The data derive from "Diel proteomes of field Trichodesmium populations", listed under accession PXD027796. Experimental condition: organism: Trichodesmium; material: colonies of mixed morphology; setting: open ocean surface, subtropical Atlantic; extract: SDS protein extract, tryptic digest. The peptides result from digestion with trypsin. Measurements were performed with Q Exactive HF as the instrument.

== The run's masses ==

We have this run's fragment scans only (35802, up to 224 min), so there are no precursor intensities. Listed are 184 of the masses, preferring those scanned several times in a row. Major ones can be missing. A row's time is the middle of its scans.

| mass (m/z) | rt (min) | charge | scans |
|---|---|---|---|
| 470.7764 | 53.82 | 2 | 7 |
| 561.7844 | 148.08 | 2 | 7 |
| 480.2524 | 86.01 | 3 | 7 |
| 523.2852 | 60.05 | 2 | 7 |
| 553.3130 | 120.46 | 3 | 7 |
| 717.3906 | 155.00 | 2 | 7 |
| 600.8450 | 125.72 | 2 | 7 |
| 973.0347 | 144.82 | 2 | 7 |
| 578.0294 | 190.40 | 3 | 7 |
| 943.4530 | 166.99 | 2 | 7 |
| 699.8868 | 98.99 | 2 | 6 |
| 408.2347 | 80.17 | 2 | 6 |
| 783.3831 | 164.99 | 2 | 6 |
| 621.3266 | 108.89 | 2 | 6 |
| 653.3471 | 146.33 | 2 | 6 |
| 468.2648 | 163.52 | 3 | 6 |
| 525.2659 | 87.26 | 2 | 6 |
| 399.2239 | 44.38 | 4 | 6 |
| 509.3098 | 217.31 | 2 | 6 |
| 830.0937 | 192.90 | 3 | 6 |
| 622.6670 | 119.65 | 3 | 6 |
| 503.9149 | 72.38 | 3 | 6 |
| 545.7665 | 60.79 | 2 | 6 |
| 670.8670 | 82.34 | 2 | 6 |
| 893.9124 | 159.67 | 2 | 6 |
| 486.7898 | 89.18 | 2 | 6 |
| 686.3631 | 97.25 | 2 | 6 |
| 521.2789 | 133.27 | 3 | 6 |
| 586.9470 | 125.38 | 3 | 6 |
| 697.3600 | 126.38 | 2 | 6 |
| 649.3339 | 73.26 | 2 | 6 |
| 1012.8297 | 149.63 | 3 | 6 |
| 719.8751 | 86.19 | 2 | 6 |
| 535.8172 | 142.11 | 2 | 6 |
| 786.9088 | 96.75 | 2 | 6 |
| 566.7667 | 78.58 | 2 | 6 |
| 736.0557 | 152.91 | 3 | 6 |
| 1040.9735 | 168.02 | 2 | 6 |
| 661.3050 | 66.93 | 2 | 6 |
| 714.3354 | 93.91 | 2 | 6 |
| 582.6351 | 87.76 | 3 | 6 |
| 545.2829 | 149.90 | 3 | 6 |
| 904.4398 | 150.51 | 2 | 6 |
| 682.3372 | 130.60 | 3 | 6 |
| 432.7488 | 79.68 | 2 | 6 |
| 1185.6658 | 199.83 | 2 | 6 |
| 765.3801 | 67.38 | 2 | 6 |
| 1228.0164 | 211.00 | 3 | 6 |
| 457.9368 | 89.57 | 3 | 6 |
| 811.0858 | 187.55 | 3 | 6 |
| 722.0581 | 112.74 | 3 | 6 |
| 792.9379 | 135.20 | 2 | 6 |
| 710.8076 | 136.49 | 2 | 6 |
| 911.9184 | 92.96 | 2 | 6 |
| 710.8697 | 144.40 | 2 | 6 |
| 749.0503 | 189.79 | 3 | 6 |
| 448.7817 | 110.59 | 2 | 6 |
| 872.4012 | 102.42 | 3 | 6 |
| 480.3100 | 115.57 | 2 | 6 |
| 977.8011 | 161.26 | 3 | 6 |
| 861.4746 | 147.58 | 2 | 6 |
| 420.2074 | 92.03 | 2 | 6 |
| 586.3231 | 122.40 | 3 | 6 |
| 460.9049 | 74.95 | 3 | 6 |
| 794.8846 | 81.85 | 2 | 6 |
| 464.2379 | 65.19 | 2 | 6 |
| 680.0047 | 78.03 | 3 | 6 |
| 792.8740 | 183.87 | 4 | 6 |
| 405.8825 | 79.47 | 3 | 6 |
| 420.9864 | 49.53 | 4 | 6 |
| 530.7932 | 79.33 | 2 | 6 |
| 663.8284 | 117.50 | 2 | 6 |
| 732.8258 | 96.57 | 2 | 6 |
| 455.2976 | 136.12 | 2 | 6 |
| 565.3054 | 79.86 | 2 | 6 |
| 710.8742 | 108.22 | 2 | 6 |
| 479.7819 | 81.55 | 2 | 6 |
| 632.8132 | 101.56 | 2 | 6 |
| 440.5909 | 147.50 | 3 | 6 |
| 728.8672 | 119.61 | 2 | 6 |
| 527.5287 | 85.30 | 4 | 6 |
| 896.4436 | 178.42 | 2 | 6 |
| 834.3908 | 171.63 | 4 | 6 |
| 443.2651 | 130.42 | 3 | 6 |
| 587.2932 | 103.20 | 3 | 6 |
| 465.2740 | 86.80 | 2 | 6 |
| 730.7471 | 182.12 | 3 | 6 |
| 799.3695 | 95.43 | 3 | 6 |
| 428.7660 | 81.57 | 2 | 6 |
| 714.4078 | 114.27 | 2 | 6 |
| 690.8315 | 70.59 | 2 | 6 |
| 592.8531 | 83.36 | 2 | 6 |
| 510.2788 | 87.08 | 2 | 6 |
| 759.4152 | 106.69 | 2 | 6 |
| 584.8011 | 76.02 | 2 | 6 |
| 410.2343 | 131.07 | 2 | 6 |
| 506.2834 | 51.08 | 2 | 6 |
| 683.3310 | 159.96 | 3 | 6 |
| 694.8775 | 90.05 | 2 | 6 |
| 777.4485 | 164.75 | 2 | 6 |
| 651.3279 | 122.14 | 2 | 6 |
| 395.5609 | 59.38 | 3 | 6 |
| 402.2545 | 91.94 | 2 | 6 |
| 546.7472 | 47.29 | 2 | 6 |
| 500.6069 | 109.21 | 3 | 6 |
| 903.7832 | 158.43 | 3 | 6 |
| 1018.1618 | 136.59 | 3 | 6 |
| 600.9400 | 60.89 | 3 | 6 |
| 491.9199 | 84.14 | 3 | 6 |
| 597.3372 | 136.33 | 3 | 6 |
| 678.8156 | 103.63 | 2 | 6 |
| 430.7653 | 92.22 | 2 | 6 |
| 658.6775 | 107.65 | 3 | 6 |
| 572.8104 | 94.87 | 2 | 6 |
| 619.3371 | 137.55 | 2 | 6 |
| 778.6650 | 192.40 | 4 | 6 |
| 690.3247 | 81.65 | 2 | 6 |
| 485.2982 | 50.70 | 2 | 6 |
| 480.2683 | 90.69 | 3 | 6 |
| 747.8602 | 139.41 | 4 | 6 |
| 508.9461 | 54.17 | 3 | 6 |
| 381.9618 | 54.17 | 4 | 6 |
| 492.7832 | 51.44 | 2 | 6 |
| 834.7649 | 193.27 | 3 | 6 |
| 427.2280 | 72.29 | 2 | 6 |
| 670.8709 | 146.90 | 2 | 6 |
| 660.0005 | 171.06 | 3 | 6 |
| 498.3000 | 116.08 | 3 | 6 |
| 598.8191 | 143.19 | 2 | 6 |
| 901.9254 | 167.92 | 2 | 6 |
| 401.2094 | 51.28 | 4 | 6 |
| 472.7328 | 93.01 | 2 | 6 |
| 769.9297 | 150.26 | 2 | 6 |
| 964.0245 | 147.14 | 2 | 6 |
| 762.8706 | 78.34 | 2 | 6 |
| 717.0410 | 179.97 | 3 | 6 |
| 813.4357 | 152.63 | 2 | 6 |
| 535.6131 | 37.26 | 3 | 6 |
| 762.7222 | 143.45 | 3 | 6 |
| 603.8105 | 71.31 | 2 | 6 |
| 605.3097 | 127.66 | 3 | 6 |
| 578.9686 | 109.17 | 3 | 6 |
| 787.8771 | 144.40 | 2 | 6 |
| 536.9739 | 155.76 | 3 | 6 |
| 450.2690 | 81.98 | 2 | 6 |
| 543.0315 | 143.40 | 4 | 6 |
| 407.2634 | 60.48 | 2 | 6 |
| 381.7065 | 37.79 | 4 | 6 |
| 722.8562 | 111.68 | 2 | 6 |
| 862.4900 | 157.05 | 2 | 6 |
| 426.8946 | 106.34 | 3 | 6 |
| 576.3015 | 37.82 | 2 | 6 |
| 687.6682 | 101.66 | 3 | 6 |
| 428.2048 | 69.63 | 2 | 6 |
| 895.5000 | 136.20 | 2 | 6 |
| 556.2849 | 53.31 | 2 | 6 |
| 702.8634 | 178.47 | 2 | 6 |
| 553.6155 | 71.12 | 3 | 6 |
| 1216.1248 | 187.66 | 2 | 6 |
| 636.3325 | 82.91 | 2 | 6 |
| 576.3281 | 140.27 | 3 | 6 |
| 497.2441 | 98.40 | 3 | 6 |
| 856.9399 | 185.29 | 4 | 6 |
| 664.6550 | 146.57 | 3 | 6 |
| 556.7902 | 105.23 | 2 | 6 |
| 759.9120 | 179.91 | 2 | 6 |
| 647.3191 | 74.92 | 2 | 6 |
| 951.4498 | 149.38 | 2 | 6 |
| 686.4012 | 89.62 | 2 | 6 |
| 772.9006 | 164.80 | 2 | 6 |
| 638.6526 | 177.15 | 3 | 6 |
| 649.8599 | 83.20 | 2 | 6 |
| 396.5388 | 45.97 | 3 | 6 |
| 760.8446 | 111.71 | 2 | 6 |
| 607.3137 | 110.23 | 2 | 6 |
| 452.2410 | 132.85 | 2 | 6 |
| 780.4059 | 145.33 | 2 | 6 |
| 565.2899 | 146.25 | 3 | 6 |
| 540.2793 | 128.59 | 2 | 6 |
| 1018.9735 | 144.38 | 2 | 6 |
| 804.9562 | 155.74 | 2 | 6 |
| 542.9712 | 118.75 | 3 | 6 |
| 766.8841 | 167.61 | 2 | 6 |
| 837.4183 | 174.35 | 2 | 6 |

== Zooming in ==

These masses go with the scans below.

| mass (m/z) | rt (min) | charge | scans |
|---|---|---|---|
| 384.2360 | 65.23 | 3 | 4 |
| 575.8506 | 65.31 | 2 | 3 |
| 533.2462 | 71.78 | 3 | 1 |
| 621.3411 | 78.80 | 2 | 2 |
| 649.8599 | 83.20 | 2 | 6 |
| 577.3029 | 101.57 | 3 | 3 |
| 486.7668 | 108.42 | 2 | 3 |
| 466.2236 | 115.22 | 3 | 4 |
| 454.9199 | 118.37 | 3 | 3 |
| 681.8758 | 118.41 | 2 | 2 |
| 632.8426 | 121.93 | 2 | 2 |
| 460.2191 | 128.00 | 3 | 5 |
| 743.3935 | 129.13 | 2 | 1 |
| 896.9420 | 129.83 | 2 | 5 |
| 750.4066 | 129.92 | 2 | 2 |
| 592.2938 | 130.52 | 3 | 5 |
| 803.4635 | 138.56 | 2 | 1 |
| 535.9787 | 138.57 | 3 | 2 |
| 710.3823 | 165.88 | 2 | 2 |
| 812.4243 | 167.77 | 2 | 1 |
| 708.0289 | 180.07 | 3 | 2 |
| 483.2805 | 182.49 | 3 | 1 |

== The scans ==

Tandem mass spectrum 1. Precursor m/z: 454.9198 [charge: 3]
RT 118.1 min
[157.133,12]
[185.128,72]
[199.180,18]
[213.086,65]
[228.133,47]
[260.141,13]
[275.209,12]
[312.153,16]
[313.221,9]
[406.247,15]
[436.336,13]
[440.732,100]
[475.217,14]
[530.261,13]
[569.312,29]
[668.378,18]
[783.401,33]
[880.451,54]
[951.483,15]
Candidates, best first:
1. GGLLAAPDVYMKK 99%
Fragment assignments: 275.209 (y(2)) | 406.247 (y(3)) | 569.312 (y(4)) | 668.378 (y(5)) | 783.401 (y(6)) | 880.451 (y(7)) | 440.732 (y(7)^2) | 951.483 (y(8)) | 228.133 (b(3)) | 157.133 (int LA-28) | 185.128 (int LA) | 213.086 (int PD) | 260.141 (int MK) | 312.153 (int PDV) | 475.217 (int PDVY)

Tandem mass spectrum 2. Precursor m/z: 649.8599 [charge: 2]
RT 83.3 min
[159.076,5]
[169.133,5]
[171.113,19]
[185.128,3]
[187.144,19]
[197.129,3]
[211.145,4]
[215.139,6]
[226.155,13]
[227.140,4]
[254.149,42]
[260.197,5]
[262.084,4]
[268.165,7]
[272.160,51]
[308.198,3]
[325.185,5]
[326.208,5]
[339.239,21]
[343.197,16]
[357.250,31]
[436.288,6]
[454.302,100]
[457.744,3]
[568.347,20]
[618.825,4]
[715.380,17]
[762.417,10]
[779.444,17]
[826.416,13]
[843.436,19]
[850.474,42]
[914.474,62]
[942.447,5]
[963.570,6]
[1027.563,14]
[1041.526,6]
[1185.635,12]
Candidates, best first:
1. IGTLAQM[+15.9949]NPPLK 99%
Fragment assignments: 260.197 (y(2)) | 357.250 (y(3)) | 454.302 (y(4)) | 568.347 (y(5)) | 715.380 (y(6)) | 843.436 (y(7)) | 914.474 (y(8)) | 457.744 (y(8)^2) | 1027.563 (y(9)) | 1185.635 (y(11)) | 171.113 (b(2)) | 272.160 (b(3)) | 339.239 (y(3)-18) | 436.288 (y(4)-18) | 779.444 (y(7)-64) | 826.416 (y(7)-17) | 850.474 (y(8)-64) | 254.149 (b(3)-18) | 159.076 (int GT) | 185.128 (int LA) | 187.144 (int TL-28) | 197.129 (int TL-18) | 211.145 (int PL) | 215.139 (int TL) | 262.084 (int M[+15.9949]N) | 308.198 (int PPL) | 343.197 (int GTLA)

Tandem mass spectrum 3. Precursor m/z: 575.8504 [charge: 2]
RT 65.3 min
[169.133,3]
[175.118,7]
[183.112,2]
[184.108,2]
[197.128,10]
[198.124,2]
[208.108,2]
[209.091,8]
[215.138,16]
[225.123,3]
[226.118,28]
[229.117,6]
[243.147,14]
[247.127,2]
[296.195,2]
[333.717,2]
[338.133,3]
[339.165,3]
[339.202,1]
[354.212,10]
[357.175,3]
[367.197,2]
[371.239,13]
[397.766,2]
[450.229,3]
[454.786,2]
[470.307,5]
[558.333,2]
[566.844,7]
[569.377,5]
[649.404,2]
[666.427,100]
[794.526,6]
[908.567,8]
Candidates, best first:
1. ELNKPVVPVR 50%
2. EINKPVVPVR 50%
Fragment assignments (best match): 175.118 (y(1)) | 371.239 (y(3)) | 470.307 (y(4)) | 569.377 (y(5)) | 666.427 (y(6)) | 333.717 (y(6)^2) | 794.526 (y(7)) | 397.766 (y(7)^2) | 908.567 (y(8)) | 454.786 (y(8)^2) | 357.175 (b(3)) | 354.212 (y(3)-17) | 649.404 (y(6)-17) | 225.123 (b(2)-18) | 339.165 (b(3)-18) | 215.138 (a(2)) | 566.844 (p-18^2) | 169.133 (int PV-28) | 197.128 (int PV) | 243.147 (int NK) | 296.195 (int PVV)

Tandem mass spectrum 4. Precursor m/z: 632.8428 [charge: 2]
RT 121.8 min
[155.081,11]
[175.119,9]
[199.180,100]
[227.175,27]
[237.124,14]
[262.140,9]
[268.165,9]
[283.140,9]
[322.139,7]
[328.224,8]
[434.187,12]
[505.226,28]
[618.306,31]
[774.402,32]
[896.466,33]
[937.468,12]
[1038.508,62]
Candidates, best first:
1. LITYGVLAGDKD 99%
Fragment assignments: 262.140 (y(2)) | 434.187 (y(4)) | 505.226 (y(5)) | 618.306 (y(6)) | 774.402 (y(8)) | 937.468 (y(9)) | 1038.508 (y(10)) | 227.175 (b(2)) | 328.224 (b(3)) | 199.180 (a(2)) | 322.139 (int TYG)

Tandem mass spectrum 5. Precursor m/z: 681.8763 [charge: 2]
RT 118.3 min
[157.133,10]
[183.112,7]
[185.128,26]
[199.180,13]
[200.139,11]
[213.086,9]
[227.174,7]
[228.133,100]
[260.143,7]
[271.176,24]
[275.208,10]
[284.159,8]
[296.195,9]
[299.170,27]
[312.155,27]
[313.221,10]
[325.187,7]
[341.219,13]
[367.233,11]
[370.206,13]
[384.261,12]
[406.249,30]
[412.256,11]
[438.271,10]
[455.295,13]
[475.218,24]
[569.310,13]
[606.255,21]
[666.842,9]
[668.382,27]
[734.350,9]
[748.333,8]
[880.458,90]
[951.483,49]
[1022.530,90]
The same neutral mass as scan 1, in a different charge state and at about the same time. Shared peaks include that scan's b(3), y(2), y(3), y(4), y(5), y(7) and y(8).
Candidates, best first:
1. GGLLAAPDVYMKK 99%
Fragment assignments: 275.208 (y(2)) | 406.249 (y(3)) | 569.310 (y(4)) | 668.382 (y(5)) | 880.458 (y(7)) | 951.483 (y(8)) | 1022.530 (y(9)) | 228.133 (b(3)) | 341.219 (b(4)) | 412.256 (b(5)) | 200.139 (a(3)) | 313.221 (a(4)) | 384.261 (a(5)) | 157.133 (int LA-28) | 185.128 (int LA) | 199.180 (int LL-28) | 213.086 (int PD) | 227.174 (int LL) | 260.143 (int MK) | 312.155 (int PDV) | 475.218 (int PDVY) | 606.255 (int PDVYM) | 734.350 (int PDVYMK)

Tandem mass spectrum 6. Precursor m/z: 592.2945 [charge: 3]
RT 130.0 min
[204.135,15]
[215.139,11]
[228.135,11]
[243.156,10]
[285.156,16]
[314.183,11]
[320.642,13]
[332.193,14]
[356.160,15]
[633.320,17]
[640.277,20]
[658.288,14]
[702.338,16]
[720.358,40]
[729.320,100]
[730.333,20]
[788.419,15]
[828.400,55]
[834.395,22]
Candidates, best first:
1. M[+15.9949]QD[-18.0106]AITAVINSSDVQGK 65%
2. M[+15.9949]QDAIT[-18.0106]AVINSSDVQGK 20%
3. another sequence or form 15%
Fragment assignments (best match): 204.135 (y(2)) | 332.193 (y(3)) | 633.320 (y(6)) | 720.358 (y(7)) | 834.395 (y(8)) | 658.288 (b(6)) | 729.320 (b(7)) | 828.400 (b(8)) | 314.183 (y(3)-18) | 702.338 (y(7)-18) | 640.277 (b(6)-18) | 215.139 (int IT) | 228.135 (int IN) | 285.156 (int VQG)

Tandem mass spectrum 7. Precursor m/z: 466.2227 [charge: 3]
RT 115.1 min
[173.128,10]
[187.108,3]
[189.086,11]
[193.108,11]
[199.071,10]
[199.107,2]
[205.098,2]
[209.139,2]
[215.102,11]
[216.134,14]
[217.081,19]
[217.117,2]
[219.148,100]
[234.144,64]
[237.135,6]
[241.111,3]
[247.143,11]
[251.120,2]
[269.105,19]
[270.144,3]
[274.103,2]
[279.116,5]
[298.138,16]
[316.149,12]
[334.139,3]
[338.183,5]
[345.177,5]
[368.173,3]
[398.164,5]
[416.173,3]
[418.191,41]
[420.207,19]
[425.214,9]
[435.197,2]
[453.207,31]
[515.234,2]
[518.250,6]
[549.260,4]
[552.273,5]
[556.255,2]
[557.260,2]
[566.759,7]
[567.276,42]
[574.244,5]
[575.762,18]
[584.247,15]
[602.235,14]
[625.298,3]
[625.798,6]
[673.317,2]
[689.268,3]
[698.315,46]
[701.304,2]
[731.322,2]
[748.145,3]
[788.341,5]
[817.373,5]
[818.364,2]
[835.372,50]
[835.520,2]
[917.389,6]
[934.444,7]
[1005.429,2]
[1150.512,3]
Candidates, best first:
1. FVDTVHMFGESK 99%
Fragment assignments: 234.144 (y(2)) | 420.207 (y(4)) | 567.276 (y(5)) | 698.315 (y(6)) | 835.372 (y(7)) | 418.191 (y(7)^2) | 934.444 (y(8)) | 518.250 (y(9)^2) | 1150.512 (y(10)) | 575.762 (y(10)^2) | 625.298 (y(11)^2) | 247.143 (b(2)) | 216.134 (y(2)-18) | 217.117 (y(2)-17) | 345.177 (y(3)-18) | 549.260 (y(5)-18) | 566.759 (y(10)-18^2) | 219.148 (a(2)) | 187.108 (int VD-28) | 189.086 (int DT-28) | 199.071 (int DT-18) | 205.098 (int FG) | 209.139 (int VH-28) | 215.102 (int VD) | 217.081 (int DT) | 237.135 (int VH) | 241.111 (int HM-28) | 251.120 (int MF-28) | 269.105 (int HM) | 274.103 (int GES) | 279.116 (int MF) | 298.138 (int VDT-18) | 316.149 (int VDT) | 334.139 (int FGE) | 338.183 (int TVH) | 368.173 (int VHM) | 416.173 (int HMF) | 453.207 (int DTVH)

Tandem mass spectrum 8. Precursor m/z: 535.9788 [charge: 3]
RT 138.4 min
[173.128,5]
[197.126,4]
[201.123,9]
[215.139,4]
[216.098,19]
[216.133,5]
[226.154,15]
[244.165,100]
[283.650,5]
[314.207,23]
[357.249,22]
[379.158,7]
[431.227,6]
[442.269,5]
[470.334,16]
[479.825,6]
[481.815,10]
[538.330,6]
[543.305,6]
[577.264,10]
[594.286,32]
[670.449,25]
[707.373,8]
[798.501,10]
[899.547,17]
Candidates, best first:
1. SKTNYLTQSLLLPK 99%
Fragment assignments: 244.165 (y(2)) | 357.249 (y(3)) | 470.334 (y(4)) | 670.449 (y(6)) | 798.501 (y(7)) | 899.547 (y(8)) | 216.133 (b(2)) | 431.227 (b(4)) | 594.286 (b(5)) | 707.373 (b(6)) | 226.154 (y(2)-18) | 577.264 (b(5)-17) | 173.128 (int SL-28) | 197.126 (int LT-18) | 201.123 (int SL) | 215.139 (int LT) | 216.098 (int TN) | 314.207 (int SLL) | 379.158 (int TNY)

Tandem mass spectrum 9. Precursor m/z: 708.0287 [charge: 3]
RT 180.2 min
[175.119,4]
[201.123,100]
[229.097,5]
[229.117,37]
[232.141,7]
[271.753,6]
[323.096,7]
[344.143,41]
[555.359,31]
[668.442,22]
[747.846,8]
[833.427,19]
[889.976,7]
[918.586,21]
Candidates, best first:
1. DIDLFSSC[+57.0215]EHHILPIIGR 35%
2. DIDLFSSC[+57.0215]EHHILPILGR 35%
3. DIDIFSSC[+57.0215]EHHILPIIGR 15%
Fragment assignments (best match): 175.119 (y(1)) | 232.141 (y(2)) | 555.359 (y(5)) | 668.442 (y(6)) | 918.586 (y(8)) | 833.427 (y(14)^2) | 889.976 (y(15)^2) | 229.117 (b(2)) | 344.143 (b(3)) | 201.123 (a(2))

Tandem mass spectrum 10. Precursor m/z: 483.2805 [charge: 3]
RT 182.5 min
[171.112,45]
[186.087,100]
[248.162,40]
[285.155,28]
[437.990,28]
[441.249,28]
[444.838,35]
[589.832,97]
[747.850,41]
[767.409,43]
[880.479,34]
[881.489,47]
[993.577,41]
Candidates, best first:
1. GLVGQIISRFETK 99%
Fragment assignments: 248.162 (y(2)) | 767.409 (y(6)) | 993.577 (y(8)) | 589.832 (y(10)^2) | 171.112 (b(2)) | 186.087 (int GQ) | 285.155 (int VGQ)

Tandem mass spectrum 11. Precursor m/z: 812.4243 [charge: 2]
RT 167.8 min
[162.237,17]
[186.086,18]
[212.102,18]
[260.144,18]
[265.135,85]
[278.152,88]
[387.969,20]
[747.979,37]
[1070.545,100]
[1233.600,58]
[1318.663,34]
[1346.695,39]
Candidates, best first: unidentified

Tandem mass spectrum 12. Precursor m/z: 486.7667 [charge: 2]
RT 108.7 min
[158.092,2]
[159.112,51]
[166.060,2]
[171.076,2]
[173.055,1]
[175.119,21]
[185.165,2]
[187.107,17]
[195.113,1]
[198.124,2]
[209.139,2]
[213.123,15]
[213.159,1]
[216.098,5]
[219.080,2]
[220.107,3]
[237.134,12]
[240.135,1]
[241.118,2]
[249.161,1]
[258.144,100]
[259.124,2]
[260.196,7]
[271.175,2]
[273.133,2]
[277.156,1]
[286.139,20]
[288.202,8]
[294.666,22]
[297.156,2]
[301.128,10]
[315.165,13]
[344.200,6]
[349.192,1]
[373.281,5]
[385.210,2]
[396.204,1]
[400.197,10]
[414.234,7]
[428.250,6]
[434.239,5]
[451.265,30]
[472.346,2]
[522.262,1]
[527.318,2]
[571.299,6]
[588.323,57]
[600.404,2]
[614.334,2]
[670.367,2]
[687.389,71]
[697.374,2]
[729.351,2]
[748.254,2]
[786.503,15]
Candidates, best first:
1. [+57.0215]-DIVHYLR 55%
2. D[+57.0215]IVHYLR 35%
Fragment assignments (best match): 175.119 (y(1)) | 288.202 (y(2)) | 451.265 (y(3)) | 588.323 (y(4)) | 294.666 (y(4)^2) | 687.389 (y(5)) | 344.200 (y(5)^2) | 173.055 (b(1)) | 286.139 (b(2)) | 385.210 (b(3)) | 522.262 (b(4)) | 158.092 (y(1)-17) | 271.175 (y(2)-17) | 434.239 (y(3)-17) | 571.299 (y(4)-17) | 670.367 (y(5)-17) | 258.144 (a(2)) | 185.165 (int IV-28) | 209.139 (int VH-28) | 213.159 (int IV) | 237.134 (int VH) | 249.161 (int YL-28) | 273.133 (int HY-28) | 277.156 (int YL) | 301.128 (int HY) | 400.197 (int VHY)

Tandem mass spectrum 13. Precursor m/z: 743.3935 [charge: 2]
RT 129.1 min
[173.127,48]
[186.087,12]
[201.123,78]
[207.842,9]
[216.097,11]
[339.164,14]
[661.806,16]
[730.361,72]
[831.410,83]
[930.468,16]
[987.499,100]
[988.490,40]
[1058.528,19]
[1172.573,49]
Candidates, best first:
1. SLLNAGVTPC[+57.0215]GLGAR 99%
Fragment assignments: 730.361 (y(7)) | 831.410 (y(8)) | 930.468 (y(9)) | 987.499 (y(10)) | 1058.528 (y(11)) | 1172.573 (y(12)) | 201.123 (b(2)) | 173.127 (a(2)) | 186.087 (int NA)

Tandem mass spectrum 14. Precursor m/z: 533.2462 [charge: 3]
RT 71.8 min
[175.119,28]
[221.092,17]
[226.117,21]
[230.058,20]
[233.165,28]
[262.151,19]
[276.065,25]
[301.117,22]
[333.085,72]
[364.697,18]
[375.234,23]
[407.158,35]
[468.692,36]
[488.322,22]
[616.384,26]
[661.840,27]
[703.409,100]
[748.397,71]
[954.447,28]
Candidates, best first:
1. C[+57.0215]DGMTSDKSQLLSR 99%
Fragment assignments: 175.119 (y(1)) | 262.151 (y(2)) | 375.234 (y(3)) | 488.322 (y(4)) | 616.384 (y(5)) | 703.409 (y(6)) | 661.840 (y(12)^2) | 276.065 (b(2)) | 333.085 (b(3))

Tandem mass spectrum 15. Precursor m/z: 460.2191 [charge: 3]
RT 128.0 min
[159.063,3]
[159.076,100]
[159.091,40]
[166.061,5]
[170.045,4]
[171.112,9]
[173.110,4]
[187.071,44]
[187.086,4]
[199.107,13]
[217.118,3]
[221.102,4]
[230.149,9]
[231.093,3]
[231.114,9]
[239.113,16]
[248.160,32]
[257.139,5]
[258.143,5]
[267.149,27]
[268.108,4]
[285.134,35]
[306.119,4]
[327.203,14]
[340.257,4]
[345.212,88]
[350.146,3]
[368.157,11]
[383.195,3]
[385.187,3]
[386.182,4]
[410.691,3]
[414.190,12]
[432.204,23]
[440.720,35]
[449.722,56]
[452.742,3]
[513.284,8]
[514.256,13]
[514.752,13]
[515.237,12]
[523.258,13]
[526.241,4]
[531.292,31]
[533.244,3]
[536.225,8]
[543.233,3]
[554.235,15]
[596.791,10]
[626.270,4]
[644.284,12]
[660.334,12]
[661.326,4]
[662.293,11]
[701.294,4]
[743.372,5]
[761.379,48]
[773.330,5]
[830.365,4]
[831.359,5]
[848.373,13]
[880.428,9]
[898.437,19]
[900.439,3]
Candidates, best first:
1. GQ[+0.9840]FFHTEWPTK 95%
Fragment assignments: 248.160 (y(2)) | 345.212 (y(3)) | 173.110 (y(3)^2) | 531.292 (y(4)) | 660.334 (y(5)) | 761.379 (y(6)) | 898.437 (y(7)) | 449.722 (y(7)^2) | 523.258 (y(8)^2) | 596.791 (y(9)^2) | 187.071 (b(2)) | 230.149 (y(2)-18) | 327.203 (y(3)-18) | 513.284 (y(4)-18) | 743.372 (y(6)-18) | 880.428 (y(7)-18) | 440.720 (y(7)-18^2) | 170.045 (b(2)-17) | 159.076 (a(2)) | 171.112 (int PT-28) | 199.107 (int PT) | 221.102 (int HT-18) | 239.113 (int HT) | 257.139 (int FH-28) | 285.134 (int FH) | 350.146 (int HTE-18) | 368.157 (int HTE) | 385.187 (int WPT) | 386.182 (int FHT) | 432.204 (int FFH) | 554.235 (int HTEW) | 159.091 (imm(W))

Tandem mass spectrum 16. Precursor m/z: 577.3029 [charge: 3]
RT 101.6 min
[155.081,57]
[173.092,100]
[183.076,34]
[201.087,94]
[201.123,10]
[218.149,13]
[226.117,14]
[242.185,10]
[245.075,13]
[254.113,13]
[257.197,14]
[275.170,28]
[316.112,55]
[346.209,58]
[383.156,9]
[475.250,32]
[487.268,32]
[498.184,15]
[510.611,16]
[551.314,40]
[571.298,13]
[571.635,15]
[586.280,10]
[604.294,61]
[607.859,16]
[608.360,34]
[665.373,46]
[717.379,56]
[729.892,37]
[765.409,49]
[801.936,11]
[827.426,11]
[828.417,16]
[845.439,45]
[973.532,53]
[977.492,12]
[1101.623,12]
Candidates, best first:
1. EAAEDIKKQLEEAGAK 99%
Fragment assignments: 218.149 (y(2)) | 275.170 (y(3)) | 346.209 (y(4)) | 475.250 (y(5)) | 604.294 (y(6)) | 717.379 (y(7)) | 845.439 (y(8)) | 973.532 (y(9)) | 487.268 (y(9)^2) | 1101.623 (y(10)) | 551.314 (y(10)^2) | 607.859 (y(11)^2) | 665.373 (y(12)^2) | 729.892 (y(13)^2) | 765.409 (y(14)^2) | 510.611 (y(14)^3) | 201.087 (b(2)) | 201.123 (y(2)-17) | 586.280 (y(6)-18) | 827.426 (y(8)-18) | 828.417 (y(8)-17) | 183.076 (b(2)-18) | 254.113 (b(3)-18) | 383.156 (b(4)-18) | 498.184 (b(5)-18) | 173.092 (a(2)) | 571.298 (p-18^3) | 571.635 (p-17^3) | 242.185 (int IK) | 245.075 (int ED) | 257.197 (int KK) | 316.112 (int AED)

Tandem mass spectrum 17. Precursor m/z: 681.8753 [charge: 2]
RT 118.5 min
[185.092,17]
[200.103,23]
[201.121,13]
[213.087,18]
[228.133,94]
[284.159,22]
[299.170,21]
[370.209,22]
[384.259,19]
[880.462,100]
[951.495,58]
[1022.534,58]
Same neutral mass as scan 1, at another charge and at about the same time. Shared peaks include scan 1's b(3), y(7) and y(8).
Candidates, best first:
1. GGLLAAPDVYMKK 90%
Fragment assignments: 880.462 (y(7)) | 951.495 (y(8)) | 1022.534 (y(9)) | 228.133 (b(3)) | 185.092 (int PD-28) | 213.087 (int PD)

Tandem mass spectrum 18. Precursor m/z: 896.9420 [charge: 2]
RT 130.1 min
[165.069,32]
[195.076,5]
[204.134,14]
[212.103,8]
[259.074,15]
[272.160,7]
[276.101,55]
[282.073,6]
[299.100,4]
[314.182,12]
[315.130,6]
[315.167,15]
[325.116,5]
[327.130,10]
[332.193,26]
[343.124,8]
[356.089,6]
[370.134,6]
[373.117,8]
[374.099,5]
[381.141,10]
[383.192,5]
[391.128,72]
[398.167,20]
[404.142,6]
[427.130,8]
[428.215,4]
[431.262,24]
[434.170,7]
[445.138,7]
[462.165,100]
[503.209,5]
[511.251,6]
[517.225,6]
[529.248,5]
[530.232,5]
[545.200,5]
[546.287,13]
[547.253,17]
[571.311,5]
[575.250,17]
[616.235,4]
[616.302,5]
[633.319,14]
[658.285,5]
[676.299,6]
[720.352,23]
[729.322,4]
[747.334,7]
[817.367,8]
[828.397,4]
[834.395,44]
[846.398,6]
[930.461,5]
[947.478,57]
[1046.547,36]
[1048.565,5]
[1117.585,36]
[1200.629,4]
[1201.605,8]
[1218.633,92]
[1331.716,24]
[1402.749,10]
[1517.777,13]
Candidates, best first:
1. M[+15.9949]QDAITAVINSSDVQGK 99%
Fragment assignments: 204.134 (y(2)) | 332.193 (y(3)) | 431.262 (y(4)) | 546.287 (y(5)) | 633.319 (y(6)) | 720.352 (y(7)) | 834.395 (y(8)) | 947.478 (y(9)) | 1046.547 (y(10)) | 1117.585 (y(11)) | 1218.633 (y(12)) | 1331.716 (y(13)) | 1402.749 (y(14)) | 1517.777 (y(15)) | 276.101 (b(2)) | 391.128 (b(3)) | 462.165 (b(4)) | 575.250 (b(5)) | 676.299 (b(6)) | 747.334 (b(7)) | 846.398 (b(8)) | 314.182 (y(3)-18) | 315.167 (y(3)-17) | 817.367 (y(8)-17) | 930.461 (y(9)-17) | 1200.629 (y(12)-18) | 1201.605 (y(12)-17) | 212.103 (b(2)-64) | 259.074 (b(2)-17) | 327.130 (b(3)-64) | 373.117 (b(3)-18) | 374.099 (b(3)-17) | 398.167 (b(4)-64) | 445.138 (b(4)-17) | 511.251 (b(5)-64) | 658.285 (b(6)-18) | 729.322 (b(7)-18) | 828.397 (b(8)-18) | 434.170 (a(4)) | 547.253 (a(5)) | 272.160 (int TAV) | 315.130 (int QDA) | 404.142 (int NSSD) | 428.215 (int QDAI)

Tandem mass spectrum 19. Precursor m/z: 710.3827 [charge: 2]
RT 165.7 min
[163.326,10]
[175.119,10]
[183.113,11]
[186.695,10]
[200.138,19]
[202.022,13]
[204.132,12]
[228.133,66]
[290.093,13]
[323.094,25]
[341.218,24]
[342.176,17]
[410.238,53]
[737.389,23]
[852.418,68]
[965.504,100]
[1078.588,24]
Candidates, best first:
1. GGINLIDTAINYR 99%
Fragment assignments: 175.119 (y(1)) | 737.389 (y(6)) | 852.418 (y(7)) | 965.504 (y(8)) | 1078.588 (y(9)) | 228.133 (b(3)) | 342.176 (b(4)) | 200.138 (a(3)) | 341.218 (int INL)

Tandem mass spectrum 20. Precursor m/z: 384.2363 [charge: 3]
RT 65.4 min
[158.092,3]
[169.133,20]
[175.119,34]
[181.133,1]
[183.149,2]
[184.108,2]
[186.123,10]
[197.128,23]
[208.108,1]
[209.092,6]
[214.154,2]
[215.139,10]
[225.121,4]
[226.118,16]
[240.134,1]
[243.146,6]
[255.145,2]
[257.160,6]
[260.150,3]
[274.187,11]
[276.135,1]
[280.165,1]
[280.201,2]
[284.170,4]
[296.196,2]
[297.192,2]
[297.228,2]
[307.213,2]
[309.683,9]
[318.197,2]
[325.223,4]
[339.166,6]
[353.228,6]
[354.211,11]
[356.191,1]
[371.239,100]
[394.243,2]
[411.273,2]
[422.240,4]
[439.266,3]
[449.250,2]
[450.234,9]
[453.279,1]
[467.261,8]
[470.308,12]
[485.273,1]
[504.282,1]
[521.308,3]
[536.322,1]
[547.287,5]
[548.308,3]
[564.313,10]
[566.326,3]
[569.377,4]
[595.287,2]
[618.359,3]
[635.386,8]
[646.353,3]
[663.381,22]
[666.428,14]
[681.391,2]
Candidates, best first:
1. ELNKPVVPVR 50%
2. EINKPVVPVR 50%
Fragment assignments (best match): 175.119 (y(1)) | 274.187 (y(2)) | 371.239 (y(3)) | 186.123 (y(3)^2) | 470.308 (y(4)) | 569.377 (y(5)) | 666.428 (y(6)) | 485.273 (b(4)) | 681.391 (b(6)) | 158.092 (y(1)-17) | 257.160 (y(2)-17) | 353.228 (y(3)-18) | 354.211 (y(3)-17) | 453.279 (y(4)-17) | 225.121 (b(2)-18) | 339.166 (b(3)-18) | 467.261 (b(4)-18) | 564.313 (b(5)-18) | 663.381 (b(6)-18) | 215.139 (a(2)) | 169.133 (int PV-28) | 197.128 (int PV) | 243.146 (int NK) | 296.196 (int PVV) | 325.223 (int KPV) | 439.266 (int NKPV)

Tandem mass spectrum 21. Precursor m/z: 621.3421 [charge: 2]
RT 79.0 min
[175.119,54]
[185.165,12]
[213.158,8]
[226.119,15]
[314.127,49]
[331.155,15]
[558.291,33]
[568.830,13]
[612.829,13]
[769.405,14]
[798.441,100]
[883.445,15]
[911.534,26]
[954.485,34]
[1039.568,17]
Candidates, best first:
1. C[+57.0215]R[+14.0157]IPVENAIR 65%
2. C[+57.0215]R[+14.0157]IPVENALR 20%
Fragment assignments (best match): 175.119 (y(1)) | 798.441 (y(7)) | 911.534 (y(8)) | 331.155 (b(2)) | 769.405 (b(6)) | 883.445 (b(7)) | 954.485 (b(8)) | 314.127 (b(2)-17) | 612.829 (p-17^2)

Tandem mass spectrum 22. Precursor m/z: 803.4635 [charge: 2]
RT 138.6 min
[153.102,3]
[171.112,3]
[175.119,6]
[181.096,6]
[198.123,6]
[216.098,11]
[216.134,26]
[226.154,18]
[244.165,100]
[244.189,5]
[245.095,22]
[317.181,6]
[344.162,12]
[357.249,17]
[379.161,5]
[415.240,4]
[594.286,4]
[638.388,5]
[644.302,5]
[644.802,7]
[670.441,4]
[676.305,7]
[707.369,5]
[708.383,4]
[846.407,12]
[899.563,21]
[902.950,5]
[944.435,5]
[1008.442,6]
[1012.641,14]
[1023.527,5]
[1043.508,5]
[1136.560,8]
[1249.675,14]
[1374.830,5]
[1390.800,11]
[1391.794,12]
The same neutral mass as scan 8, at another charge and at about the same time. Recurring here: scan 8's b(2), b(5), b(6), y(2), y(3), y(6) and y(8).
Candidates, best first:
1. SKTNYLTQSLLLPK 99%
Fragment assignments: 244.165 (y(2)) | 357.249 (y(3)) | 670.441 (y(6)) | 899.563 (y(8)) | 1012.641 (y(9)) | 1390.800 (y(12)) | 216.134 (b(2)) | 317.181 (b(3)) | 594.286 (b(5)) | 707.369 (b(6)) | 1249.675 (b(11)) | 226.154 (y(2)-18) | 198.123 (b(2)-18) | 216.098 (int TN) | 379.161 (int TNY) | 1391.794 (y(12) iso1)

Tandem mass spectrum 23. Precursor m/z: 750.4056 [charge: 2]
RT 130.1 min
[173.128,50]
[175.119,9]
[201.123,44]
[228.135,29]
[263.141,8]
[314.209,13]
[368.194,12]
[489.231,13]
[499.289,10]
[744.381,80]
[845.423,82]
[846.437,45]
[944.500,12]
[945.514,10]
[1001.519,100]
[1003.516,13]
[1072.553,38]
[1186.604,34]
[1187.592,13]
Against scan 13, this peptide measures about 14.02 Da heavier. The peaks in common include that scan's b(2). Moved by the same mass: that scan's y(7) to 744.381, y(8) to 845.423, y(9) to 944.500, y(10) to 1001.519, y(11) to 1072.553.
Candidates, best first:
1. SLLNAGVTPC[+71.0371]GLGAR 70%
2. another sequence or form 30%
Fragment assignments: 175.119 (y(1)) | 744.381 (y(7)) | 845.423 (y(8)) | 944.500 (y(9)) | 1001.519 (y(10)) | 1072.553 (y(11)) | 1186.604 (y(12)) | 201.123 (b(2)) | 314.209 (b(3)) | 499.289 (b(5)) | 173.128 (a(2)) | 228.135 (int LN)

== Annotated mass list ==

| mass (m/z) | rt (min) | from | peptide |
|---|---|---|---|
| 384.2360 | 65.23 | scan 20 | ELNKPVVPVR (I or L uncertain) |
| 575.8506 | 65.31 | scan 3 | ELNKPVVPVR (I or L uncertain) |
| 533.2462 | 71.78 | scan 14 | C[+57.0215]DGMTSDKSQLLSR |
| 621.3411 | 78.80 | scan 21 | C[+57.0215]R[+14.0157]IPVENAIR (I or L uncertain) |
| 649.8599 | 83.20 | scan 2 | IGTLAQM[+15.9949]NPPLK |
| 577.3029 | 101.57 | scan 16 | EAAEDIKKQLEEAGAK |
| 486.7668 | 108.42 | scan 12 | [+57.0215]-DIVHYLR (site uncertain) |
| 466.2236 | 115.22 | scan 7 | FVDTVHMFGESK |
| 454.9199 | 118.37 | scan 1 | GGLLAAPDVYMKK |
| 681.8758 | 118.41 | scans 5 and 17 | GGLLAAPDVYMKK |
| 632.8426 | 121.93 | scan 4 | LITYGVLAGDKD |
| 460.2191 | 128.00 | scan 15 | GQ[+0.9840]FFHTEWPTK |
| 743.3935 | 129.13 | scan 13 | SLLNAGVTPC[+57.0215]GLGAR |
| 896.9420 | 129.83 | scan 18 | M[+15.9949]QDAITAVINSSDVQGK |
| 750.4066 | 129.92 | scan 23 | SLLNAGVTPC[+71.0371]GLGAR (uncertain) |
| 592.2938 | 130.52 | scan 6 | M[+15.9949]QD[-18.0106]AITAVINSSDVQGK (site uncertain) |
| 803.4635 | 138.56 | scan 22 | SKTNYLTQSLLLPK |
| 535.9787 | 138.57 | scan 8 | SKTNYLTQSLLLPK |
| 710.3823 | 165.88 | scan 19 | GGINLIDTAINYR |
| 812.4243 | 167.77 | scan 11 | unlabelled |
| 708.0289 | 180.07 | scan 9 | DIDLFSSC[+57.0215]EHHILPIIGR (I or L uncertain) |
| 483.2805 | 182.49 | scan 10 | GLVGQIISRFETK |